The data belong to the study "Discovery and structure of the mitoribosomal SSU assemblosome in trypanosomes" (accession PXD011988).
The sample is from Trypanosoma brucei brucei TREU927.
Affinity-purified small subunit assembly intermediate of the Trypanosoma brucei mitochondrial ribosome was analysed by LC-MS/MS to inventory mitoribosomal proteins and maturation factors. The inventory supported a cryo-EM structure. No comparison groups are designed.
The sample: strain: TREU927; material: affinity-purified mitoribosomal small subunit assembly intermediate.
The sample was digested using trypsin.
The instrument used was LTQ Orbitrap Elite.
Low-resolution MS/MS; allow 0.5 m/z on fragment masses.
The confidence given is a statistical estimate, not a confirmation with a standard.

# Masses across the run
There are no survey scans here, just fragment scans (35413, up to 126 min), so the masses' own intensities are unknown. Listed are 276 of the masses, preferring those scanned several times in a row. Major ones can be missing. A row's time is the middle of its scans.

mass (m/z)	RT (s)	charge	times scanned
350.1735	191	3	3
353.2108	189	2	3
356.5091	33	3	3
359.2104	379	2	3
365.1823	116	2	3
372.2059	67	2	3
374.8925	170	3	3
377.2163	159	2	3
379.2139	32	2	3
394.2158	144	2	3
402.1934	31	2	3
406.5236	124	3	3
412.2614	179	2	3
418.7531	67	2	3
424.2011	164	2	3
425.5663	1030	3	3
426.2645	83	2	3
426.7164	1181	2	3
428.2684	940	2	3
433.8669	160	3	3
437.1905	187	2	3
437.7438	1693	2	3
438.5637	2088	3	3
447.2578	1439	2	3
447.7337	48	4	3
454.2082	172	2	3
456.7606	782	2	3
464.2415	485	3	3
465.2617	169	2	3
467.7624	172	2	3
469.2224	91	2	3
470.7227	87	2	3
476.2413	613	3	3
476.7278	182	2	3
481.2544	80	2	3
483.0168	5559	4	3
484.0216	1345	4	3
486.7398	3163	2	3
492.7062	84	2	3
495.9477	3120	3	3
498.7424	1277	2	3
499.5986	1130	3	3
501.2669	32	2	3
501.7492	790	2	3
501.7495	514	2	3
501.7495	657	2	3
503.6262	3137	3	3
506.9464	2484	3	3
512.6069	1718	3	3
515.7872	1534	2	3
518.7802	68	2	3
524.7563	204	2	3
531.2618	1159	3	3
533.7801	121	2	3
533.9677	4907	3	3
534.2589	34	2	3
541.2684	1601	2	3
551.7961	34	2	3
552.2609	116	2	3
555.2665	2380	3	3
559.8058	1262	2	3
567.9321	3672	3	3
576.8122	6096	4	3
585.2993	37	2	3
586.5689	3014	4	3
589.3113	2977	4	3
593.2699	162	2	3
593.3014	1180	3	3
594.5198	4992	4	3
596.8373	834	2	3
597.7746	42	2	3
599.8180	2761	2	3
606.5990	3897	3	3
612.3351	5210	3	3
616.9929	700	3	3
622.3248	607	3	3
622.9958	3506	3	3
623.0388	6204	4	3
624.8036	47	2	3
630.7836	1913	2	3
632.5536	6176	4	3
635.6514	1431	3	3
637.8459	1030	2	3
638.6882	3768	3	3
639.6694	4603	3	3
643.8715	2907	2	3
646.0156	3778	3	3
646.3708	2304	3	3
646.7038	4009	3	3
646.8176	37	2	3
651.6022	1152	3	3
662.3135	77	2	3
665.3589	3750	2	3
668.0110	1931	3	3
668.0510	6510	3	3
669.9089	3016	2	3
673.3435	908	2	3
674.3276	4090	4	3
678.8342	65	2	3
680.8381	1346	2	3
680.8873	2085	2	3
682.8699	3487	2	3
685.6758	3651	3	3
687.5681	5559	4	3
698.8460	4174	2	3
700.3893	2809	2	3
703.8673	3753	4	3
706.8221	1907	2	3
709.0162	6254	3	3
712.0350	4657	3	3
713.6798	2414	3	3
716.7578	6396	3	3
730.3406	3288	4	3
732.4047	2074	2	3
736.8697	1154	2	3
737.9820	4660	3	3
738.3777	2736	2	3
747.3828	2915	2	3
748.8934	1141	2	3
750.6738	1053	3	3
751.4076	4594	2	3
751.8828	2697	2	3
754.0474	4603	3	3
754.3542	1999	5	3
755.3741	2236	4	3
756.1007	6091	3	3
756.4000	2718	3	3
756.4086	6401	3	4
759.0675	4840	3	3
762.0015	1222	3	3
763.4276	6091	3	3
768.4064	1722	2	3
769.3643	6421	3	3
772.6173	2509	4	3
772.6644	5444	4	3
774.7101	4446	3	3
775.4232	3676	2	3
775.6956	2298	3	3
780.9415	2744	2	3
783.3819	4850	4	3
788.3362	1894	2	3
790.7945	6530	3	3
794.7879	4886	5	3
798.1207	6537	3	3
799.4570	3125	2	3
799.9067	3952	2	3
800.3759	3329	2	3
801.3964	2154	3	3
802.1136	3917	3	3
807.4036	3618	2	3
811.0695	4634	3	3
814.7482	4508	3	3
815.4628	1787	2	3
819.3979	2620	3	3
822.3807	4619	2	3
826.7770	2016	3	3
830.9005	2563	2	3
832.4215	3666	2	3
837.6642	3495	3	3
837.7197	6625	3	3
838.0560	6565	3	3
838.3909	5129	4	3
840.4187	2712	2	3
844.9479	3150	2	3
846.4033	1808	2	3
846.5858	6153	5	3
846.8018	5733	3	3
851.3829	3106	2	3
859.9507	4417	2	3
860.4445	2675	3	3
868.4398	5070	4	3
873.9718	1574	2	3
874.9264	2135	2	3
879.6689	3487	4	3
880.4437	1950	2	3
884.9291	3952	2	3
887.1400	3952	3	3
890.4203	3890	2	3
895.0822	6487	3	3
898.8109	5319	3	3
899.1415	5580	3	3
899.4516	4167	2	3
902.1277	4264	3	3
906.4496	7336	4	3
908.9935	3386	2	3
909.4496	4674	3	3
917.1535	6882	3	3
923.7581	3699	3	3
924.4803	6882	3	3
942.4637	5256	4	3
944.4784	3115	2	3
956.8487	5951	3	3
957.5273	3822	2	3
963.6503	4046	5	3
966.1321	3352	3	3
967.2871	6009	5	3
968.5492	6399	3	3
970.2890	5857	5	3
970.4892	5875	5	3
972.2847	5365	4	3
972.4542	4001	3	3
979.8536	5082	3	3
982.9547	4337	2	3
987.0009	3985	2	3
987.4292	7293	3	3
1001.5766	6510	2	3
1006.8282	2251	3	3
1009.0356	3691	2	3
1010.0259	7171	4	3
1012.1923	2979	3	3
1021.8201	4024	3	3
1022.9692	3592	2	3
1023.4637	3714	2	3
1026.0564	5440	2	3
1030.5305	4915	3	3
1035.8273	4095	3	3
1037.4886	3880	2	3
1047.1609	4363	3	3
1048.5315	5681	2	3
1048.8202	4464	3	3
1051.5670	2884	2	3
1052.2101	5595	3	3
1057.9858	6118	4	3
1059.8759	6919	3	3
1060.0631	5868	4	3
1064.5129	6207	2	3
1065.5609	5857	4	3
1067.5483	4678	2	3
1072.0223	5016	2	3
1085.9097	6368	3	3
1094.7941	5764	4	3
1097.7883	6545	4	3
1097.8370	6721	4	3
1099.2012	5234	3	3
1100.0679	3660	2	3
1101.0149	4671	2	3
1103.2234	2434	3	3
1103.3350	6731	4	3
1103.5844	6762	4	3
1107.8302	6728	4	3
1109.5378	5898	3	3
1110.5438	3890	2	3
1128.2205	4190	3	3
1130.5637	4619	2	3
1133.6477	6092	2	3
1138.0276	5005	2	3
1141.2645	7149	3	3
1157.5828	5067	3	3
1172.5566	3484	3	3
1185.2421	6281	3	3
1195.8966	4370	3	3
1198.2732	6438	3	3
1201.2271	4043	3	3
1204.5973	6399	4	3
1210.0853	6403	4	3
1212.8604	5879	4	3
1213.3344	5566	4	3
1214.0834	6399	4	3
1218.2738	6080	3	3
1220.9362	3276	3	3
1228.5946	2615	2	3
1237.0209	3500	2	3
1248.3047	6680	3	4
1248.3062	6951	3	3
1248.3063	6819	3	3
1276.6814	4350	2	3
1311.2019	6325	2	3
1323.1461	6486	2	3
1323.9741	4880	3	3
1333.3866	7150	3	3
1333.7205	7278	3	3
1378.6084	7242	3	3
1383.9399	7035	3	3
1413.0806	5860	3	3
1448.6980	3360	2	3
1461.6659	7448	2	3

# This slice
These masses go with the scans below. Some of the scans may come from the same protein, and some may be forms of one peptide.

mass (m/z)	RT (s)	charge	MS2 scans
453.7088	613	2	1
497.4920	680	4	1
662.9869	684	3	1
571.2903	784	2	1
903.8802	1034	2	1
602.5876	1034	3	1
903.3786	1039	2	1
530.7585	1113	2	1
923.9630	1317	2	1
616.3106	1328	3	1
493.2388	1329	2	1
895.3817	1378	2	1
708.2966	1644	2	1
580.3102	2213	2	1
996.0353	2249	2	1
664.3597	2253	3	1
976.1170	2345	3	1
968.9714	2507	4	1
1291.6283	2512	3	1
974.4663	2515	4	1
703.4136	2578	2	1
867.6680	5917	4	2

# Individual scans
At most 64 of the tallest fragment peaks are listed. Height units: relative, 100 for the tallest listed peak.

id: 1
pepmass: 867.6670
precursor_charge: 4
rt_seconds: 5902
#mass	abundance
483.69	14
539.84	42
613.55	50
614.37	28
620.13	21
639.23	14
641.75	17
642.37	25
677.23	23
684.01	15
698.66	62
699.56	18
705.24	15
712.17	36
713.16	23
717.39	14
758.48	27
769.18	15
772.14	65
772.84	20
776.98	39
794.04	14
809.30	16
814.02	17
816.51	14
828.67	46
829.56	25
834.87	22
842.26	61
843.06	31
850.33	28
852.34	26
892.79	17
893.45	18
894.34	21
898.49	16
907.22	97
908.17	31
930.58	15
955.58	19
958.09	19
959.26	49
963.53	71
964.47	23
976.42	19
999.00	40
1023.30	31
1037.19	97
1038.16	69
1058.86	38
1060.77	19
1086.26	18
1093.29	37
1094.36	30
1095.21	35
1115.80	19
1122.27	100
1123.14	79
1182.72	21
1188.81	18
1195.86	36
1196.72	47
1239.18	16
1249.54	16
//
Fragment annotation:
y7	976.42
y12++	776.98
y14++ +EM	907.22
y15++ +L	963.53
y16++ +F	1037.19
y17++ +I	1093.29
y18++ +G	1122.27
y19++ +F	1195.86
b8	850.33
b10++ +DL	539.84
b11++ +F	613.55
b12++ +G	641.75
b13++ +I	698.66
b14++ +F	772.14
b15++ +L	828.67
b16++ +E	893.45
b18++ +ME	1023.30
b19++ +A	1058.86
b20++ +N	1115.80
Best match: AVRPPELSDLFGIFLEMEANYVHEDYC[Carbamidomethyl]PR
Conf.: firm, 99%
From: Uncharacterized protein (Tb08.5H5.480, Q57UJ2)

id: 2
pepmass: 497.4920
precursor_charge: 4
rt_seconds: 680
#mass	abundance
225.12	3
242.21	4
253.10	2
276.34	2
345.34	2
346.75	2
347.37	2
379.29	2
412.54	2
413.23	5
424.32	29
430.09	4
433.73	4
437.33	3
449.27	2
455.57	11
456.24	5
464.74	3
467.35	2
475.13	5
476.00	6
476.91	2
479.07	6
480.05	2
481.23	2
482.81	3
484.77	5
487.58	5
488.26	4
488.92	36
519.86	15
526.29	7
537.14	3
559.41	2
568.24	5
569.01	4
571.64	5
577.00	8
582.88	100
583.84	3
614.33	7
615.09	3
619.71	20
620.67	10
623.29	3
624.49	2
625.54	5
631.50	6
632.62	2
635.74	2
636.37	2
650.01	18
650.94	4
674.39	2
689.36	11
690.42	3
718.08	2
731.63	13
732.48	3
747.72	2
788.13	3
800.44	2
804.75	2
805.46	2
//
Fragment annotation:
y3 +HEK	413.23
y4 +I	526.29
y5 +Y	689.36
y13+++	582.88
b2 +LQ	242.21
b3 +H	379.29
b5 +DE	623.29
b8++ +MRQ	519.86
b10++ +PY	650.01
b11++ +Y	731.63
b7++ or y10+++	455.57
y5 isotope	690.42
Best match: LQHDEMRQPYYIHEK
Conf.: firm, 99%
From: Uncharacterized protein (Tb08.5H5.480, Q57UJ2)

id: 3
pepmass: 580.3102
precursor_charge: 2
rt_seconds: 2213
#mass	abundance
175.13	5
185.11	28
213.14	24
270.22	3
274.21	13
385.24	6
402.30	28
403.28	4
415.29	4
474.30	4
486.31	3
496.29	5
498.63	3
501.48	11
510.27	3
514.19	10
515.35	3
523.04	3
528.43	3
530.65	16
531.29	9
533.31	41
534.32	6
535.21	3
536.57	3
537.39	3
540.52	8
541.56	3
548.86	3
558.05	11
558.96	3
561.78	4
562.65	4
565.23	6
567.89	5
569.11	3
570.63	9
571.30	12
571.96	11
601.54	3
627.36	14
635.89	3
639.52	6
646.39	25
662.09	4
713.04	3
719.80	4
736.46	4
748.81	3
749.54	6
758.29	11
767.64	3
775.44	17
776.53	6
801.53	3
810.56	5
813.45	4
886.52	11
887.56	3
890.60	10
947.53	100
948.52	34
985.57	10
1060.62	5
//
Fragment annotation:
y1 +R	175.13
y2 +V	274.21
y3 +Q	402.30
y4 +M	533.31
y5 +L	646.39
y6 +E	775.44
y7 +D	890.60
y8 +G	947.53
y8++	474.30
y9 +L	1060.62
y9++	530.65
b2 +VL	213.14
b3 +G	270.22
b5 +DE	514.19
b6 +L	627.36
b7 +M	758.29
b8 +Q	886.52
b9 +V	985.57
b5-H2O	496.29
a2	185.11
a5	486.31
precursor-H2O++	571.30
y3 isotope	403.28
y4 isotope	534.32
y6 isotope	776.53
b8 isotope	887.56
y8 isotope	948.52
Best match: VLGDELMQVR
Conf.: firm, 99%
From: Uncharacterized protein (Tb08.5H5.480, Q57UJ2)

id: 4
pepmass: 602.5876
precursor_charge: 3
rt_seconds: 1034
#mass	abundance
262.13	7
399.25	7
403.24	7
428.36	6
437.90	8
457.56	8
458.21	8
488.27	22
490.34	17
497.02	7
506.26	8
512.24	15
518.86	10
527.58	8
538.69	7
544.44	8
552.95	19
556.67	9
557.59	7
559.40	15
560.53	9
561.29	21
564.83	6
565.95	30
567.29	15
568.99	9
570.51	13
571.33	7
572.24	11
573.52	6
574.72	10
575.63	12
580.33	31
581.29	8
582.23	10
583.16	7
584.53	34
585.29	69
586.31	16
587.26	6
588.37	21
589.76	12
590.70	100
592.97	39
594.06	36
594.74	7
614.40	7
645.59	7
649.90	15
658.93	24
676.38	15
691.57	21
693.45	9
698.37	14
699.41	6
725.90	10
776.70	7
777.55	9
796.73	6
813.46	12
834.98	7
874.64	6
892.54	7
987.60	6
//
Fragment annotation:
y3 +NNR	403.24
y4 +S	490.34
y5 +A	561.29
y6 +D	676.38
y7 +T	777.55
y8 +D	892.54
y14++	834.98
b3 +HM[Oxidation]N	399.25
b4 +L	512.24
b5 +W	698.37
b6 +D	813.46
b9++ +TDT	565.95
b11++ +DA	658.93
y9-H2O++	488.27
b8-H2O++	506.26
b11-H2O++	649.90
b12-H2O++	693.45
b5 isotope	699.41
Best match: HM[Oxidation]NLWDTDTDASNNR
Conf.: firm, 99%
From: Uncharacterized protein (Tb08.5H5.480, Q57UJ2)

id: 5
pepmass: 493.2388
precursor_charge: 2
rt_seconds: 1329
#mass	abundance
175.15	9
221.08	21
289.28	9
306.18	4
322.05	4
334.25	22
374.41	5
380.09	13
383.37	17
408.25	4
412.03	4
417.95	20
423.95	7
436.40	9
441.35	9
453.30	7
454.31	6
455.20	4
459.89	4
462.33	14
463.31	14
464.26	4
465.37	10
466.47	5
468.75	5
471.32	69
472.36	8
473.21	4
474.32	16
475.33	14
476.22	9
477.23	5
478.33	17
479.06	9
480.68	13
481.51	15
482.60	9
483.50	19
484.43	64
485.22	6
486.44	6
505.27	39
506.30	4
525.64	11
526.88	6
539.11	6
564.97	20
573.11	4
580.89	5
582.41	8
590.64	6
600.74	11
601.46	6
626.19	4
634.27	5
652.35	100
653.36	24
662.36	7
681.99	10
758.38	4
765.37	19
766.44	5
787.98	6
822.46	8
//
Fragment annotation:
y1 +R	175.15
y4 +SNE	505.27
y5 +F	652.35
y6 +I	765.37
y6++	383.37
y7 +G	822.46
b2 +YG	221.08
b3 +I	334.25
y5-H2O	634.27
b4-H2O	463.31
a3	306.18
a4	453.30
precursor-H2O++	484.43
b4-H2O isotope	464.26
y4 isotope	506.30
y5 isotope	653.36
y6 isotope	766.44
Best match: YGIFSNER
Conf.: firm, 99%
From: Uncharacterized protein (Tb08.5H5.480, Q57UJ2)

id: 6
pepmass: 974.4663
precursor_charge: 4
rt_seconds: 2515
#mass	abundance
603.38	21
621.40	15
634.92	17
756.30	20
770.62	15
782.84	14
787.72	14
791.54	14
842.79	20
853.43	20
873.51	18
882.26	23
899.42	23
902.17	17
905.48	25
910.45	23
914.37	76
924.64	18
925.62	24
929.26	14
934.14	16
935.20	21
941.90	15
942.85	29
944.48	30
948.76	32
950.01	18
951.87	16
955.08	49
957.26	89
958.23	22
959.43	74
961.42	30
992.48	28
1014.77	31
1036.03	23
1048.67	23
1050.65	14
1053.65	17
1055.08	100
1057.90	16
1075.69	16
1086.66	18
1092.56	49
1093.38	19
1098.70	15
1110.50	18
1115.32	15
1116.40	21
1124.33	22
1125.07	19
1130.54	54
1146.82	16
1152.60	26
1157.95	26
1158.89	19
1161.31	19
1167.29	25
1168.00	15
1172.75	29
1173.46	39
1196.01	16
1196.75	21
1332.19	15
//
Fragment annotation:
y7	853.43
y8 +A	924.64
y9 +E[Cation:Na]	1075.69
y17++	957.26
y18++ +D	1014.77
y30+++	1092.56
b5	621.40
b11++	634.92
b5-H2O	603.38
b7 or b14++	791.54
Best match: ELHQLLGRPHSLEATNADGSNDLSTYEANTSQLYK, carrying a sodium ion in place of a proton (+21.982 Da) at an undetermined site
Conf.: tentative, 40%
From: Uncharacterized protein (Tb08.5H5.480, Q57UJ2), if the peptide is right

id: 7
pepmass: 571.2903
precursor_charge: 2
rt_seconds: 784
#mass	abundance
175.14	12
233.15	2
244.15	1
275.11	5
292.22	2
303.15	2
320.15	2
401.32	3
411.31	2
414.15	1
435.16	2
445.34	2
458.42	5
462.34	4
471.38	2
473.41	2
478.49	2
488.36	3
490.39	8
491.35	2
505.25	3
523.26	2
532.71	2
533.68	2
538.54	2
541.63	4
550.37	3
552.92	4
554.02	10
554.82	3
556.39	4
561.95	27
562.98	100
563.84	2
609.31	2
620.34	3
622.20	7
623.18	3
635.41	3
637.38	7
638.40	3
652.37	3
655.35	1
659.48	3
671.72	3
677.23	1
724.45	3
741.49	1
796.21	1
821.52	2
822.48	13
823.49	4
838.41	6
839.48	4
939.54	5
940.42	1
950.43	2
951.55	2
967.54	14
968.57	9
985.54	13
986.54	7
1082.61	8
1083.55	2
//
Against scan 5, this peptide measures about 156.10 Da heavier. The peaks in common include scan 5's y1, y4, y5 and y7. Moved by the same mass: scan 5's b3 to 490.39 (b4 here).
Fragment annotation:
y1 +R	175.14
y4 +SNE	505.25
y5 +F	652.37
y7 +GI	822.48
y8 +Y	985.54
b4	490.39
b5 +F	637.38
b6 +S	724.45
b7 +N	838.41
b8 +E	967.54
y3-NH3	401.32
y4-NH3	488.36
y5-NH3	635.41
b4-NH3	473.41
b5-NH3	620.34
b8-NH3	950.43
a4	462.34
a8	939.54
b4 isotope	491.35
b5 isotope	638.40
y7 isotope	823.49
b7 isotope	839.48
b8 isotope	968.57
y8 isotope	986.54
Best match: RYGIFSNER
Conf.: firm, 99%
From: Uncharacterized protein (Tb08.5H5.480, Q57UJ2)

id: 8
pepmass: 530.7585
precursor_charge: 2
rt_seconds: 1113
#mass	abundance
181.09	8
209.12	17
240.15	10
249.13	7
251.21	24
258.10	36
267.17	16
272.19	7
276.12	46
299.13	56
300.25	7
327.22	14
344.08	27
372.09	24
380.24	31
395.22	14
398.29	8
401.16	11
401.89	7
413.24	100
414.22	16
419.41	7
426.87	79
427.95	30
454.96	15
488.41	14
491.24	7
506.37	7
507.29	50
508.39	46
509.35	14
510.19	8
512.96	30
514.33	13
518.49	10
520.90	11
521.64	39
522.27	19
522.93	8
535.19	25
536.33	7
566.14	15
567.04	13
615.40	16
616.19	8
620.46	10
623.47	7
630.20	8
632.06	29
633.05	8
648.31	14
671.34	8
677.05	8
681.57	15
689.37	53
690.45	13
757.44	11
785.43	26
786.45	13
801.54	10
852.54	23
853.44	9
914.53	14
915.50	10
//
Fragment annotation:
y2 +EK	276.12
y3 +H	413.24
y5 +YI	689.37
y6 +Y	852.54
y6++	426.87
b2 +[Gln->pyro-Glu]-QP	209.12
b3 +Y	372.09
b4 +Y	535.19
b5 +I	648.31
b6 +H	785.43
b7 +E	914.53
y3-H2O	395.22
y5-H2O	671.34
a2	181.09
a3	344.08
precursor-H2O++	521.64
y3 isotope	414.22
b4 isotope	536.33
y5 isotope	690.45
b6 isotope	786.45
y6 isotope	853.44
b7 isotope	915.50
Best match: [Gln->pyro-Glu]-QPYYIHEK
Conf.: firm, 99%
From: Uncharacterized protein (Tb08.5H5.480, Q57UJ2)

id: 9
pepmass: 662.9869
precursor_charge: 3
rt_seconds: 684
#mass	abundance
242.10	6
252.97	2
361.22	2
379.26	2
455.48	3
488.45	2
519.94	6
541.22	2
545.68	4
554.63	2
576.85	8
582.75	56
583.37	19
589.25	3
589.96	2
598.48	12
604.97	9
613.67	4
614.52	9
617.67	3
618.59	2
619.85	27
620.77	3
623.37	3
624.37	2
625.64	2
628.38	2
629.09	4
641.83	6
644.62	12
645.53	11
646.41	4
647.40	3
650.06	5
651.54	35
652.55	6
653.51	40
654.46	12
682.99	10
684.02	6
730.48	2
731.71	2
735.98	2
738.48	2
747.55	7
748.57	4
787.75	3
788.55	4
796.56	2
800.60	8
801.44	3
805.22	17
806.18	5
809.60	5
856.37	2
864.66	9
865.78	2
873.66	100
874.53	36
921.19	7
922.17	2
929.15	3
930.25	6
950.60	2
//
Same neutral mass as scan 2, in a different charge state and at about the same time. Shared peaks include that scan's b2, b3, b5 and y13+++.
Fragment annotation:
y10++	682.99
y11++ +E	747.55
y12++ +D	805.22
y13++ +H	873.66
y13+++	582.75
b2 +LQ	242.10
b3 +H	379.26
b5 +DE	623.37
b13++	856.37
b14+++ +E	614.52
y13-H2O++	864.66
y13-H2O+++	576.85
Best match: LQHDEMRQPYYIHEK
Conf.: firm, 99%
From: Uncharacterized protein (Tb08.5H5.480, Q57UJ2)

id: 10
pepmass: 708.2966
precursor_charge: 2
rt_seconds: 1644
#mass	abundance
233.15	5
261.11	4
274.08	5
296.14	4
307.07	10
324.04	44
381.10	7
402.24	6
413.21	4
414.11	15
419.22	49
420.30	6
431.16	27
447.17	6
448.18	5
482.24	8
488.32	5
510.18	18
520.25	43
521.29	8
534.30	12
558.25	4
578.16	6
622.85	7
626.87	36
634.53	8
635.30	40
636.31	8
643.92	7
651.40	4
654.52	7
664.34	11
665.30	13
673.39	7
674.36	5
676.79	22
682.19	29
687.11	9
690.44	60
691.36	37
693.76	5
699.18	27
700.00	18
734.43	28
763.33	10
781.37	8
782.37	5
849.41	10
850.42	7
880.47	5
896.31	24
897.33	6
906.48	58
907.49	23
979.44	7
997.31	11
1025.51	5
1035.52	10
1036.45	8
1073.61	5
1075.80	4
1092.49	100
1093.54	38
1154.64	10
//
Fragment annotation:
y3 +PFR	419.22
y4 +T	520.25
y5 +D	635.30
y6 +V	734.43
y7 +D	849.41
y8 +G	906.48
y9 +E	1035.52
y10 +G	1092.49
y11++ +C[Carbamidomethyl]	626.87
b2 +YC[Carbamidomethyl]	324.04
b3 +G	381.10
b4 +E	510.18
b6 +GD	682.19
b7 +V	781.37
b8 +D	896.31
b9 +T	997.31
y3-NH3	402.24
b2-NH3	307.07
b6-H2O	664.34
b7-H2O	763.33
b9-H2O	979.44
a2	296.14
a4	482.24
precursor-H2O++	699.18
y3 isotope	420.30
y4 isotope	521.29
y5 isotope	636.31
b7 isotope	782.37
y7 isotope	850.42
b8 isotope	897.33
y8 isotope	907.49
y9 isotope	1036.45
y10 isotope	1093.54
Best match: YC[Carbamidomethyl]GEGDVDTPFR
Conf.: firm, 99%
From: Uncharacterized protein (Tb08.5H5.480, Q57UJ2)

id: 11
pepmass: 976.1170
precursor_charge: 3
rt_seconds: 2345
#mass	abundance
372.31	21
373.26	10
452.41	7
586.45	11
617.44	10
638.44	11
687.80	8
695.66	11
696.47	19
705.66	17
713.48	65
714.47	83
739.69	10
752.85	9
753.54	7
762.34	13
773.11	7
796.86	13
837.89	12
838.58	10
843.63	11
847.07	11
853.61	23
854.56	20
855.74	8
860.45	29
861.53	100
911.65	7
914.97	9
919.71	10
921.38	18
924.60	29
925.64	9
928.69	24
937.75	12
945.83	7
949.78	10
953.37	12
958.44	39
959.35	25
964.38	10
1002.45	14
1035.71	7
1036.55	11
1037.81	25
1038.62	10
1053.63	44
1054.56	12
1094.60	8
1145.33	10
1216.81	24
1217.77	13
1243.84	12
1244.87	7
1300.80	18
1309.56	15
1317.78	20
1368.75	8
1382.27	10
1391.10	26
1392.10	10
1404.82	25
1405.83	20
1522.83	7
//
Fragment annotation:
y5	638.44
y7 +NT	853.61
y8 +A	924.60
y9 +E	1053.63
y10 +Y	1216.81
y11 +T	1317.78
y12 +S	1404.82
b10	1036.55
b14++	705.66
b15 +L	1522.83
b20++	1037.81
b21++ +N	1094.60
b22++ +T	1145.33
b25++ +SQL	1309.56
b26++ +Y	1391.10
y9-H2O	1035.71
b6-H2O	617.44
b9-H2O++	452.41
b14-H2O++	696.47
b17-H2O++	847.07
b18-H2O++	928.69
b24-H2O++	1243.84
y8 isotope	925.64
y9 isotope	1054.56
y10 isotope	1217.77
y12 isotope	1405.83
Best match: PHSLEATNADGSNDLSTYEANTSQLYK
Conf.: firm, 99%
From: Uncharacterized protein (Tb08.5H5.480, Q57UJ2)

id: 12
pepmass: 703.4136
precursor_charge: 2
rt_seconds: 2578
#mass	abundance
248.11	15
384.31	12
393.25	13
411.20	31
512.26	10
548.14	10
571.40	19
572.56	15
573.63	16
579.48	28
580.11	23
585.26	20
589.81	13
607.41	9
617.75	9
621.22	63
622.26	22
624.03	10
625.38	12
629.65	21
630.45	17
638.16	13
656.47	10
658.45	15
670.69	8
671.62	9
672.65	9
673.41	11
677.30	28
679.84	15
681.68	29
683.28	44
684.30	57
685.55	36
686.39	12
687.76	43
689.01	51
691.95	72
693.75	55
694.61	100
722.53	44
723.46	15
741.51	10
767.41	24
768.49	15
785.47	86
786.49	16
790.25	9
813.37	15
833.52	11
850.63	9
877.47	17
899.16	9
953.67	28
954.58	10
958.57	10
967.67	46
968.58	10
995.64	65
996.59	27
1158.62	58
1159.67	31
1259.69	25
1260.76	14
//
Fragment annotation:
y2 +TK	248.11
y3 +Y	411.20
y5 +PL	621.22
y6 +T	722.53
y11++	625.38
b5	571.40
b6 +I	684.30
b7 +T	785.47
b9 +PL	995.64
b10 +Y	1158.62
b11 +T	1259.69
b7-H2O	767.41
b7++ or y3-H2O	393.25
precursor-H2O++	694.61
y5 isotope	622.26
y6 isotope	723.46
b7-H2O isotope	768.49
b7 isotope	786.49
b9 isotope	996.59
b10 isotope	1159.67
b11 isotope	1260.76
Best match: RGLPFITPLYTK
Conf.: firm, 99%
From: Uncharacterized protein (Tb08.5H5.480, Q57UJ2)

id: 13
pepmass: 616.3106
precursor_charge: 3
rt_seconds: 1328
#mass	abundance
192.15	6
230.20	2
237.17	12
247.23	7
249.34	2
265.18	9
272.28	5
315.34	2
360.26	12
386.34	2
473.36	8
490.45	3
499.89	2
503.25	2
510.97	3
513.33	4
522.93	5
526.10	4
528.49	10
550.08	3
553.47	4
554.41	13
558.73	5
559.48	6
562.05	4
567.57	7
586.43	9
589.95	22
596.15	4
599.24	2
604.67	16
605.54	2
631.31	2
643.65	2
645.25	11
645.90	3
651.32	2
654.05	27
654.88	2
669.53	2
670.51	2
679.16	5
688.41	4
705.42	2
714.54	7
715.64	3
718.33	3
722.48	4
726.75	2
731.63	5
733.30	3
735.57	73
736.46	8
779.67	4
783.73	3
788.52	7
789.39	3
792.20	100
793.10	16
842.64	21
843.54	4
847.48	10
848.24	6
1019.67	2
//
Fragment annotation:
y2 +PR	272.28
y3 +N	386.34
y4 +S	473.36
y5 +L	586.43
y6 +Q	714.54
y9++ +HGA	490.45
y10++ +A	526.10
y11++ +G	554.41
y12++ +A	589.95
y13++ +Q	654.05
y14++ +Y	735.57
y15++ +L	792.20
y15+++	528.49
b2 +YT	265.18
b5 +LYQ	669.53
b14++	731.63
b15++ +N	788.52
b2-H2O	247.23
b3-H2O	360.26
a4	513.33
a2 or y4++	237.17
y13-H2O++ or y13-NH3++	645.25
y8 or y16++	842.64
y6 isotope	715.64
Best match: YTLYQAGAHGAQLSNPR
Conf.: firm, 99%
From: Uncharacterized protein (Tb08.5H5.480, Q57UJ2)

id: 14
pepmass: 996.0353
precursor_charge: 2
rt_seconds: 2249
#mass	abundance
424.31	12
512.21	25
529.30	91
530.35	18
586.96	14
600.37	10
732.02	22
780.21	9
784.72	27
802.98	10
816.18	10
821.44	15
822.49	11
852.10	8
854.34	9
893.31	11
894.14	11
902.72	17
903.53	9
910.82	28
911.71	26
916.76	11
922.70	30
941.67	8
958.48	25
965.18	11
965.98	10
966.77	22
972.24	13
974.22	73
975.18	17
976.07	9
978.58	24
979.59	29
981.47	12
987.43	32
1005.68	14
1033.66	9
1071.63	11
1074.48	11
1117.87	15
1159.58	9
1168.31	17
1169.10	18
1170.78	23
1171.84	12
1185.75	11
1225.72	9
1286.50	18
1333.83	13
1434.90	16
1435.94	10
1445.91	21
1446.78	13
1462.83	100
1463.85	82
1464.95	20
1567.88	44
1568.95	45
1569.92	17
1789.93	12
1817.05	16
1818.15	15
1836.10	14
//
Fragment annotation:
y4	529.30
y6 +YE	821.44
y7 +H	958.48
y8 +L	1071.63
y9 +N	1185.75
y13	1567.88
y13++	784.72
b4	424.31
b10	1033.66
b11 +H	1170.78
b12 +Y	1333.83
b13 +E	1462.83
b13++	732.02
b15++ +PA	816.18
b16 +W	1817.05
y4-NH3	512.21
a10	1005.68
precursor-H2O++	987.43
y4 isotope	530.35
b11 isotope	1171.84
b13 isotope	1463.85
y13 isotope	1568.95
b16 isotope	1818.15
Best match: GIPRPAITNLHYEPAWR
Conf.: firm, 99%
From: Uncharacterized protein (Tb08.5H5.480, Q57UJ2)

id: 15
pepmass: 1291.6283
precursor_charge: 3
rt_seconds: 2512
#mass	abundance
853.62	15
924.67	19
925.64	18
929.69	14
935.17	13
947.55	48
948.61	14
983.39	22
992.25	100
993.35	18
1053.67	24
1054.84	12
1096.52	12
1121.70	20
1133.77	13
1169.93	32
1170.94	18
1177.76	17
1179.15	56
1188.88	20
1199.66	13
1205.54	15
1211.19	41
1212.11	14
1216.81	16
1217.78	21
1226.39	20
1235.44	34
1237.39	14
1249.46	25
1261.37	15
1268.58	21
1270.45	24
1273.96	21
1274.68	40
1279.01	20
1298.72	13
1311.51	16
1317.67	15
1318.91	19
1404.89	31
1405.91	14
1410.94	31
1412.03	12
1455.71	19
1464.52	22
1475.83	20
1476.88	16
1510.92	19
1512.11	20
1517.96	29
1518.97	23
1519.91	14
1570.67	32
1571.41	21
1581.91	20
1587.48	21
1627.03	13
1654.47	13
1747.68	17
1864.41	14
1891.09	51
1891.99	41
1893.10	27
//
Relative to scan 11, the neutral mass is about 946.53 Da heavier. Shared peaks include that scan's y7, y8, y9, y10, y11 and y12.
Fragment annotation:
y7	853.62
y8 +A	924.67
y9 +E	1053.67
y10 +Y	1216.81
y11 +T	1317.67
y12 +S	1404.89
y13 +L	1517.96
y17	1891.09
y29++	1570.67
y30++ +L	1627.03
y32++ +QL	1747.68
y33+++ +H	1211.19
b8	947.55
b14	1581.91
b18++	992.25
b23++	1235.44
b24++ +S	1279.01
b26++ +TY	1410.94
b33+++	1188.88
y10-NH3	1199.66
b8-H2O	929.69
b18-H2O++	983.39
b22-H2O++	1169.93
b23-H2O++	1226.39
b13 or b28++	1510.92
b8 isotope	948.61
y9 isotope	1054.84
y12 isotope	1405.91
y13 isotope	1518.97
y17 isotope	1891.99
Best match: ELHQLLGRPHSLEATNADGSNDLSTYEANTSQLYK
Conf.: good, 90%
From: Uncharacterized protein (Tb08.5H5.480, Q57UJ2)

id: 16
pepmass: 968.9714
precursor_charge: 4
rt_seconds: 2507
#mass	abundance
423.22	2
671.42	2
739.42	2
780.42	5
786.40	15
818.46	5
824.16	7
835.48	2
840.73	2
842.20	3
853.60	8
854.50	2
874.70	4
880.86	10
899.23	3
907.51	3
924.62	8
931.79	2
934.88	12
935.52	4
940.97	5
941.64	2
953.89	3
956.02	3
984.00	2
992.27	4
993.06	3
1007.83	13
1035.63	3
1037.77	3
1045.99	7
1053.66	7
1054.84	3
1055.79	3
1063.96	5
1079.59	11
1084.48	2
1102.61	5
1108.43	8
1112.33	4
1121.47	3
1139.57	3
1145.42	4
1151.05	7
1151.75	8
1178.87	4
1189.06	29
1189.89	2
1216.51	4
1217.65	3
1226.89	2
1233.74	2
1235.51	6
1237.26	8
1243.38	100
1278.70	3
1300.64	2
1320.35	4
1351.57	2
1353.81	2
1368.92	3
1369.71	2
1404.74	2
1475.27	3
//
Same neutral mass as scan 15, in a different charge state and at about the same time. Recurring here: scan 15's b18++, b23++, b24++, b33+++, y7, y8, y9 and y12.
Fragment annotation:
y3 +LYK	423.22
y6 +TSQ	739.42
y7 +N	853.60
y8 +A	924.62
y9 +E	1053.66
y12 +STY	1404.74
b15++	842.20
b16++ +N	899.23
b17++ +A	934.88
b18++ +D	992.27
b22++	1178.87
b22+++	786.40
b23++ +L	1235.51
b24++ +S	1278.70
b27++ +TYE	1475.27
b28+++ +A	1007.83
b31+++ +NTS	1108.43
b33+++ +QL	1189.06
b34+++ +Y	1243.38
y7-H2O	835.48
y8-NH3	907.51
y9-H2O	1035.63
b25-H2O+++ or b25-NH3+++	880.86
b30+++ or y30-NH3+++	1079.59
y7 isotope	854.50
y9 isotope	1054.84
Best match: ELHQLLGRPHSLEATNADGSNDLSTYEANTSQLYK
Conf.: firm, 99%
From: Uncharacterized protein (Tb08.5H5.480, Q57UJ2)

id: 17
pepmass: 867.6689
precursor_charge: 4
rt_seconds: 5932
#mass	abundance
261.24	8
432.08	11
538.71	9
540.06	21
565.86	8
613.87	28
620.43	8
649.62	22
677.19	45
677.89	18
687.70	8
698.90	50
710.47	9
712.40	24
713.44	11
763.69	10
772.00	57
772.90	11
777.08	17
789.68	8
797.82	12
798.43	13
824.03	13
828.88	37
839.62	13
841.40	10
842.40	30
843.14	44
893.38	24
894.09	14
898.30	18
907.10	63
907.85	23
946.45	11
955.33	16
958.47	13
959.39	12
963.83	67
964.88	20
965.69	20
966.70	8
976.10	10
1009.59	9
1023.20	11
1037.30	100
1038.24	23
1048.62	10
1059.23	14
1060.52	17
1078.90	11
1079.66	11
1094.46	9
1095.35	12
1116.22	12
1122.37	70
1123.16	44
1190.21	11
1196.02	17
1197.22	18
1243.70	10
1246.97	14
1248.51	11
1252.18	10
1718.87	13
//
Same precursor as scan 1 and at about the same time. The peaks in common include that scan's b16++, b18++, y12++, y14++, y15++, y16++, y18++ and y19++.
Fragment annotation:
y3 +C[Carbamidomethyl]PR	432.08
y5 +DY	710.47
y10++	677.19
y11++ +A	712.40
y12++ +E	777.08
y13++ +M	842.40
y14++ +E	907.10
y15++ +L	963.83
y16++ +F	1037.30
y18++ +GI	1122.37
y19++ +F	1196.02
y20++ +L	1252.18
b5++	261.24
b9	965.69
b10++ +L	540.06
b14++	772.00
b15++ +L	828.88
b16++ +E	893.38
b18++ +ME	1023.20
b21++ +ANY	1197.22
b22++ +V	1246.97
b9 isotope	966.70
Best match: AVRPPELSDLFGIFLEMEANYVHEDYC[Carbamidomethyl]PR
Conf.: firm, 99%
From: Uncharacterized protein (Tb08.5H5.480, Q57UJ2)

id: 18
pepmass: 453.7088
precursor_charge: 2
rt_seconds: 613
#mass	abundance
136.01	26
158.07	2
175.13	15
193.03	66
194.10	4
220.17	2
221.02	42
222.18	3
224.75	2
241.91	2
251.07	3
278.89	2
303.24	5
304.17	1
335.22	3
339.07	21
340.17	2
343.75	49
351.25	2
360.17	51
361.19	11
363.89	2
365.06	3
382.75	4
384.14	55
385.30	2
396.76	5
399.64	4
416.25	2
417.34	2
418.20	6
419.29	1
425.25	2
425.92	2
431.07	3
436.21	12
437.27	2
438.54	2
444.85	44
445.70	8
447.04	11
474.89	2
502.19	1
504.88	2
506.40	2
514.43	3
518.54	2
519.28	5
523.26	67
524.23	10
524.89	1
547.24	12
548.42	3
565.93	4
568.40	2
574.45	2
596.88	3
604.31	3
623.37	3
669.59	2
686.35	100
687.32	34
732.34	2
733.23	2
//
Fragment annotation:
y1 +R	175.13
y2 +Q	303.24
y3 +G	360.17
y4 +Y	523.26
y5 +Y	686.35
y5++	343.75
y6++ +Y	425.25
b2 +GY	221.02
b3 +Y	384.14
b4 +Y	547.24
b5 +G	604.31
b6 +Q	732.34
a2	193.03
precursor-H2O++	444.85
immonium Y	136.01
y3 isotope	361.19
b3 isotope	385.30
y4 isotope	524.23
b4 isotope	548.42
y5 isotope	687.32
Best match: GYYYGQR
Conf.: firm, 99%
From: Uncharacterized protein (Tb08.5H5.480, Q57UJ2)

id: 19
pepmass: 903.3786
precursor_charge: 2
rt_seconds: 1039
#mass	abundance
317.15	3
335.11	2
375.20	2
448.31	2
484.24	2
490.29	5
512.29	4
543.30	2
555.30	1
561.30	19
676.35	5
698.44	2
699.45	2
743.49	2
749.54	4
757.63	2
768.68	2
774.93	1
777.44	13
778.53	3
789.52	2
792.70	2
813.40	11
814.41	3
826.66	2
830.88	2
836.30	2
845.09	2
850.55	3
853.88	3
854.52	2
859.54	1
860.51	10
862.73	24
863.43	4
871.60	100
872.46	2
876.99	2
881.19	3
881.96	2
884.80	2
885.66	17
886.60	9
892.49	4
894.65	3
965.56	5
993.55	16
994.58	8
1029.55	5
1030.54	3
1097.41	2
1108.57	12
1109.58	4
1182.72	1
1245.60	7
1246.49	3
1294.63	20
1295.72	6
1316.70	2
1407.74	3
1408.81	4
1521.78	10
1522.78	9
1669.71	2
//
Same neutral mass as scan 4, in a different charge state and at about the same time. The peaks in common include that scan's b4, b5, b6, y4, y5, y6, y7 and y8.
Fragment annotation:
y4	490.29
y5 +A	561.30
y6 +D	676.35
y7 +T	777.44
y8 +D	892.49
y9 +T	993.55
y10 +D	1108.57
y11 +W	1294.63
y12 +L	1407.74
y13 +N	1521.78
b4	512.29
b5 +W	698.44
b6 +D	813.40
b8 +TD	1029.55
b10 +TD	1245.60
b11 +A	1316.70
precursor-H2O++	894.65
y7 isotope	778.53
b6 isotope	814.41
y9 isotope	994.58
b8 isotope	1030.54
y10 isotope	1109.58
b10 isotope	1246.49
y11 isotope	1295.72
y13 isotope	1522.78
Best match: HM[Oxidation]NLWDTDTDASNNR
Conf.: firm, 99%
From: Uncharacterized protein (Tb08.5H5.480, Q57UJ2)

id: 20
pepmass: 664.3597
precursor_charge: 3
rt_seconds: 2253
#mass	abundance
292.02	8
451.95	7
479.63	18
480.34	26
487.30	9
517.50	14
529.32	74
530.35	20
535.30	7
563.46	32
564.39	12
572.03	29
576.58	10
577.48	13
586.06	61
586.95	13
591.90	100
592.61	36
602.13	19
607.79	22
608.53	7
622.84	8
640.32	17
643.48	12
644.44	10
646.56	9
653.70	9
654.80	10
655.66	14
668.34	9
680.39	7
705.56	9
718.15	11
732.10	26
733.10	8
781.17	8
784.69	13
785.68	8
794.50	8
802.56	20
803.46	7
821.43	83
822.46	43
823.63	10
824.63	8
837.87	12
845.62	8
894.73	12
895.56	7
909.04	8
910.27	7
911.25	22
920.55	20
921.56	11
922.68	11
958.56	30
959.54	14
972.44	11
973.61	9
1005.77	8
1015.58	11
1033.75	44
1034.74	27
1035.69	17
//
The same neutral mass as scan 14, at another charge and at about the same time. The peaks in common include that scan's b10, b13++, y4, y6, y7 and y13++.
Fragment annotation:
y4	529.32
y6 +YE	821.43
y7 +H	958.56
y13++	784.69
y15++ +PR	911.25
b7	705.56
b9 +TN	920.55
b10 +L	1033.75
b10++	517.50
b11++ +H	586.06
b13++ +YE	732.10
b16++ +PAW	909.04
y5-H2O	640.32
b9-H2O++	451.95
y4 isotope	530.35
y6 isotope	822.46
b9 isotope	921.56
y7 isotope	959.54
b10 isotope	1034.74
Best match: GIPRPAITNLHYEPAWR
Conf.: firm, 99%
From: Uncharacterized protein (Tb08.5H5.480, Q57UJ2)

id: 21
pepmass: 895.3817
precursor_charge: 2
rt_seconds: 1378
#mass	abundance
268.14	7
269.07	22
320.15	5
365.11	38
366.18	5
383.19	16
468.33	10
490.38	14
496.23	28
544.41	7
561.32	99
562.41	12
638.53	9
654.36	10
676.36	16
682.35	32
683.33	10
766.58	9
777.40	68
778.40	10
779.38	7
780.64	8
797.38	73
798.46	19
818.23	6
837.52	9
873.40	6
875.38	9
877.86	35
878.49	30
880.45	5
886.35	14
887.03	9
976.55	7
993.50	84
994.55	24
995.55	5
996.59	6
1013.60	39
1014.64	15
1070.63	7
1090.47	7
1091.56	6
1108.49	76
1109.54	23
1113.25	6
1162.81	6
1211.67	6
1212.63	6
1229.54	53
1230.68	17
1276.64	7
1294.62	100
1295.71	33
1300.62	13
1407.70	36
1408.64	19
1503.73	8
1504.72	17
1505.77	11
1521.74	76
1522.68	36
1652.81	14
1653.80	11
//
Compared with scan 4, this peptide measures about 15.99 Da lighter. Shared peaks include scan 4's y4, y5, y6 and y7. Moved by the same mass: that scan's b3 to 383.19, b4 to 496.23, b5 to 682.35, b6 to 797.38.
Fragment annotation:
y4	490.38
y5 +A	561.32
y6 +D	676.36
y7 +T	777.40
y9 +TD	993.50
y10 +D	1108.49
y11 +W	1294.62
y12 +L	1407.70
y13 +N	1521.74
y14 +M	1652.81
b2 +HM	269.07
b3 +N	383.19
b4 +L	496.23
b5 +W	682.35
b6 +D	797.38
b8 +TD	1013.60
b10 +TD	1229.54
b11 +A	1300.62
y5-NH3	544.41
y8-NH3	875.38
y9-NH3	976.55
y10-H2O	1090.47
y11-H2O	1276.64
y13-H2O	1503.73
y13-NH3	1504.72
b3-H2O	365.11
b7-H2O	880.45
b10-H2O	1211.67
b10-NH3	1212.63
a4	468.33
a5	654.36
precursor-H2O++	886.35
y5 isotope	562.41
b5 isotope	683.33
y7 isotope	778.40
b6 isotope	798.46
y9 isotope	994.55
b8 isotope	1014.64
y10 isotope	1109.54
b10 isotope	1230.68
y11 isotope	1295.71
y12 isotope	1408.64
y13-NH3 isotope	1505.77
y13 isotope	1522.68
y14 isotope	1653.80
Best match: HMNLWDTDTDASNNR
Conf.: firm, 99%
From: Uncharacterized protein (Tb08.5H5.480, Q57UJ2)

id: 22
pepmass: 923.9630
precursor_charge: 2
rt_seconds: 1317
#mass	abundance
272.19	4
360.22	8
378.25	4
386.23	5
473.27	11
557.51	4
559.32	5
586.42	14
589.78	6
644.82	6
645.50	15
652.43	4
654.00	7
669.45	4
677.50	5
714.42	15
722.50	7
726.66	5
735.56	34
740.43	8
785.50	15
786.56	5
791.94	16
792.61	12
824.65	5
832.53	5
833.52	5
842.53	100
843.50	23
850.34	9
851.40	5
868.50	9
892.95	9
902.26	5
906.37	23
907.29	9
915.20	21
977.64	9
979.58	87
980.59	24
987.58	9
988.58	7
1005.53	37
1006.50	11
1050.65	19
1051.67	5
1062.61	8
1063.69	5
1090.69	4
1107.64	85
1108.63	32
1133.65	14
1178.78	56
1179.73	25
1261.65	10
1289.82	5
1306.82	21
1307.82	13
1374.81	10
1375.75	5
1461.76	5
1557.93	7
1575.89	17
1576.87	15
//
The same neutral mass as scan 13, in a different charge state and at about the same time. Recurring here: scan 13's y2, y3, y4, y5, y6, y13++, y14++ and y15++.
Fragment annotation:
y2 +PR	272.19
y3 +N	386.23
y4 +S	473.27
y5 +L	586.42
y6 +Q	714.42
y7 +A	785.50
y8 +G	842.53
y9 +H	979.58
y10 +A	1050.65
y11 +G	1107.64
y12 +A	1178.78
y13 +Q	1306.82
y13++	654.00
y14++ +Y	735.56
y15++ +L	791.94
b3 +YTL	378.25
b5 +YQ	669.45
b6 +A	740.43
b8 +GA	868.50
b9 +H	1005.53
b10 +G	1062.61
b11 +A	1133.65
b12 +Q	1261.65
b13 +L	1374.81
b14 +S	1461.76
b15 +N	1575.89
y8-H2O	824.65
y11-NH3	1090.69
y13-NH3	1289.82
y16-H2O++	833.52
b3-H2O	360.22
b5-NH3	652.43
b6-H2O	722.50
b9-H2O	987.58
b15-H2O	1557.93
precursor-H2O++	915.20
y7 isotope	786.56
y8 isotope	843.50
y9 isotope	980.59
b9 isotope	1006.50
y10 isotope	1051.67
b10 isotope	1063.69
y11 isotope	1108.63
y12 isotope	1179.73
y13 isotope	1307.82
b13 isotope	1375.75
b15 isotope	1576.87
Best match: YTLYQAGAHGAQLSNPR
Conf.: firm, 99%
From: Uncharacterized protein (Tb08.5H5.480, Q57UJ2)

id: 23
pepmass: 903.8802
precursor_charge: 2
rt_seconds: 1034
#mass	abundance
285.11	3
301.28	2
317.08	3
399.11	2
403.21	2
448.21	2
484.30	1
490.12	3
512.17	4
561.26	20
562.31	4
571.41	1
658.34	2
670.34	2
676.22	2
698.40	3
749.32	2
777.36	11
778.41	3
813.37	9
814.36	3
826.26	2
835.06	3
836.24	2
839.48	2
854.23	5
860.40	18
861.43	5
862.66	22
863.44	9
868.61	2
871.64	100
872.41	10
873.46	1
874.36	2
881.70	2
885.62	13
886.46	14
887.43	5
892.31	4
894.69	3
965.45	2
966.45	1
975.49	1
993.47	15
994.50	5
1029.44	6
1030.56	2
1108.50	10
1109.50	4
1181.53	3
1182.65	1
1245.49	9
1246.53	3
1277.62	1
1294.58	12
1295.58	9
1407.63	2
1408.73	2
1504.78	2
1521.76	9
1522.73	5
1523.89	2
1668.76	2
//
Fragment annotation:
y3 +NNR	403.21
y4 +S	490.12
y5 +A	561.26
y7 +TD	777.36
y8 +D	892.31
y9 +T	993.47
y10 +D	1108.50
y11 +W	1294.58
y12 +L	1407.63
y13 +N	1521.76
y14++ +M[Oxidation]	835.06
b2 +HM[Oxidation]	285.11
b4 +NL	512.17
b5 +W	698.40
b6 +D	813.37
b8 +TD	1029.44
b10 +TD	1245.49
y8-H2O	874.36
y9-H2O	975.49
a5	670.34
a7	886.46
y5 isotope	562.31
y7 isotope	778.41
b6 isotope	814.36
y9 isotope	994.50
b8 isotope	1030.56
y10 isotope	1109.50
b10 isotope	1246.53
y11 isotope	1295.58
y12 isotope	1408.73
y13 isotope	1522.73
Best match: HM[Oxidation]NLWDTDTDASNNR with an M+1 precursor
Conf.: firm, 99%
From: Uncharacterized protein (Tb08.5H5.480, Q57UJ2)

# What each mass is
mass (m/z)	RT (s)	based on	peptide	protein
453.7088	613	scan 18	GYYYGQR	Tb08.5H5.480
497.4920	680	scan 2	LQHDEMRQPYYIHEK	Tb08.5H5.480
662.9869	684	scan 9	LQHDEMRQPYYIHEK	Tb08.5H5.480
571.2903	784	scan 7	RYGIFSNER	Tb08.5H5.480
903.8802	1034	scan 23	HM[Oxidation]NLWDTDTDASNNR with an M+1 precursor	Tb08.5H5.480
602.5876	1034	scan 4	HM[Oxidation]NLWDTDTDASNNR	Tb08.5H5.480
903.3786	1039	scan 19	HM[Oxidation]NLWDTDTDASNNR	Tb08.5H5.480
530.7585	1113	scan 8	[Gln->pyro-Glu]-QPYYIHEK	Tb08.5H5.480
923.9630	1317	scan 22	YTLYQAGAHGAQLSNPR	Tb08.5H5.480
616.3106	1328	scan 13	YTLYQAGAHGAQLSNPR	Tb08.5H5.480
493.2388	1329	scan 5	YGIFSNER	Tb08.5H5.480
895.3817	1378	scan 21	HMNLWDTDTDASNNR	Tb08.5H5.480
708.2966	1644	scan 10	YC[Carbamidomethyl]GEGDVDTPFR	Tb08.5H5.480
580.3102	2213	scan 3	VLGDELMQVR	Tb08.5H5.480
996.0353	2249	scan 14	GIPRPAITNLHYEPAWR	Tb08.5H5.480
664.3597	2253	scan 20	GIPRPAITNLHYEPAWR	Tb08.5H5.480
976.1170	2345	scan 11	PHSLEATNADGSNDLSTYEANTSQLYK	Tb08.5H5.480
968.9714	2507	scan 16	ELHQLLGRPHSLEATNADGSNDLSTYEANTSQLYK	Tb08.5H5.480
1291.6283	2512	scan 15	ELHQLLGRPHSLEATNADGSNDLSTYEANTSQLYK	Tb08.5H5.480
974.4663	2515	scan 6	ELHQLLGRPHSLEATNADGSNDLSTYEANTSQLYK, carrying a sodium ion in place of a proton (+21.982 Da) at an undetermined site (only a guess)	Tb08.5H5.480, if the peptide is right
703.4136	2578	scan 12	RGLPFITPLYTK	Tb08.5H5.480
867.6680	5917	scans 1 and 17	AVRPPELSDLFGIFLEMEANYVHEDYC[Carbamidomethyl]PR	Tb08.5H5.480

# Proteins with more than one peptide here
- Scans 1, 2, 3, 4, 5, 7, 8, 9, 10, 11, 12, 13, 14, 15, 16, 17, 18, 19, 20, 21, 22 and 23: 14 peptides of Uncharacterized protein (Tb08.5H5.480, Q57UJ2). These scans cover residues 47-70, 77-103, 107-182, 189-198, 265-293 and 303-314 of its 1788 residues. Scan 6 may belong here too.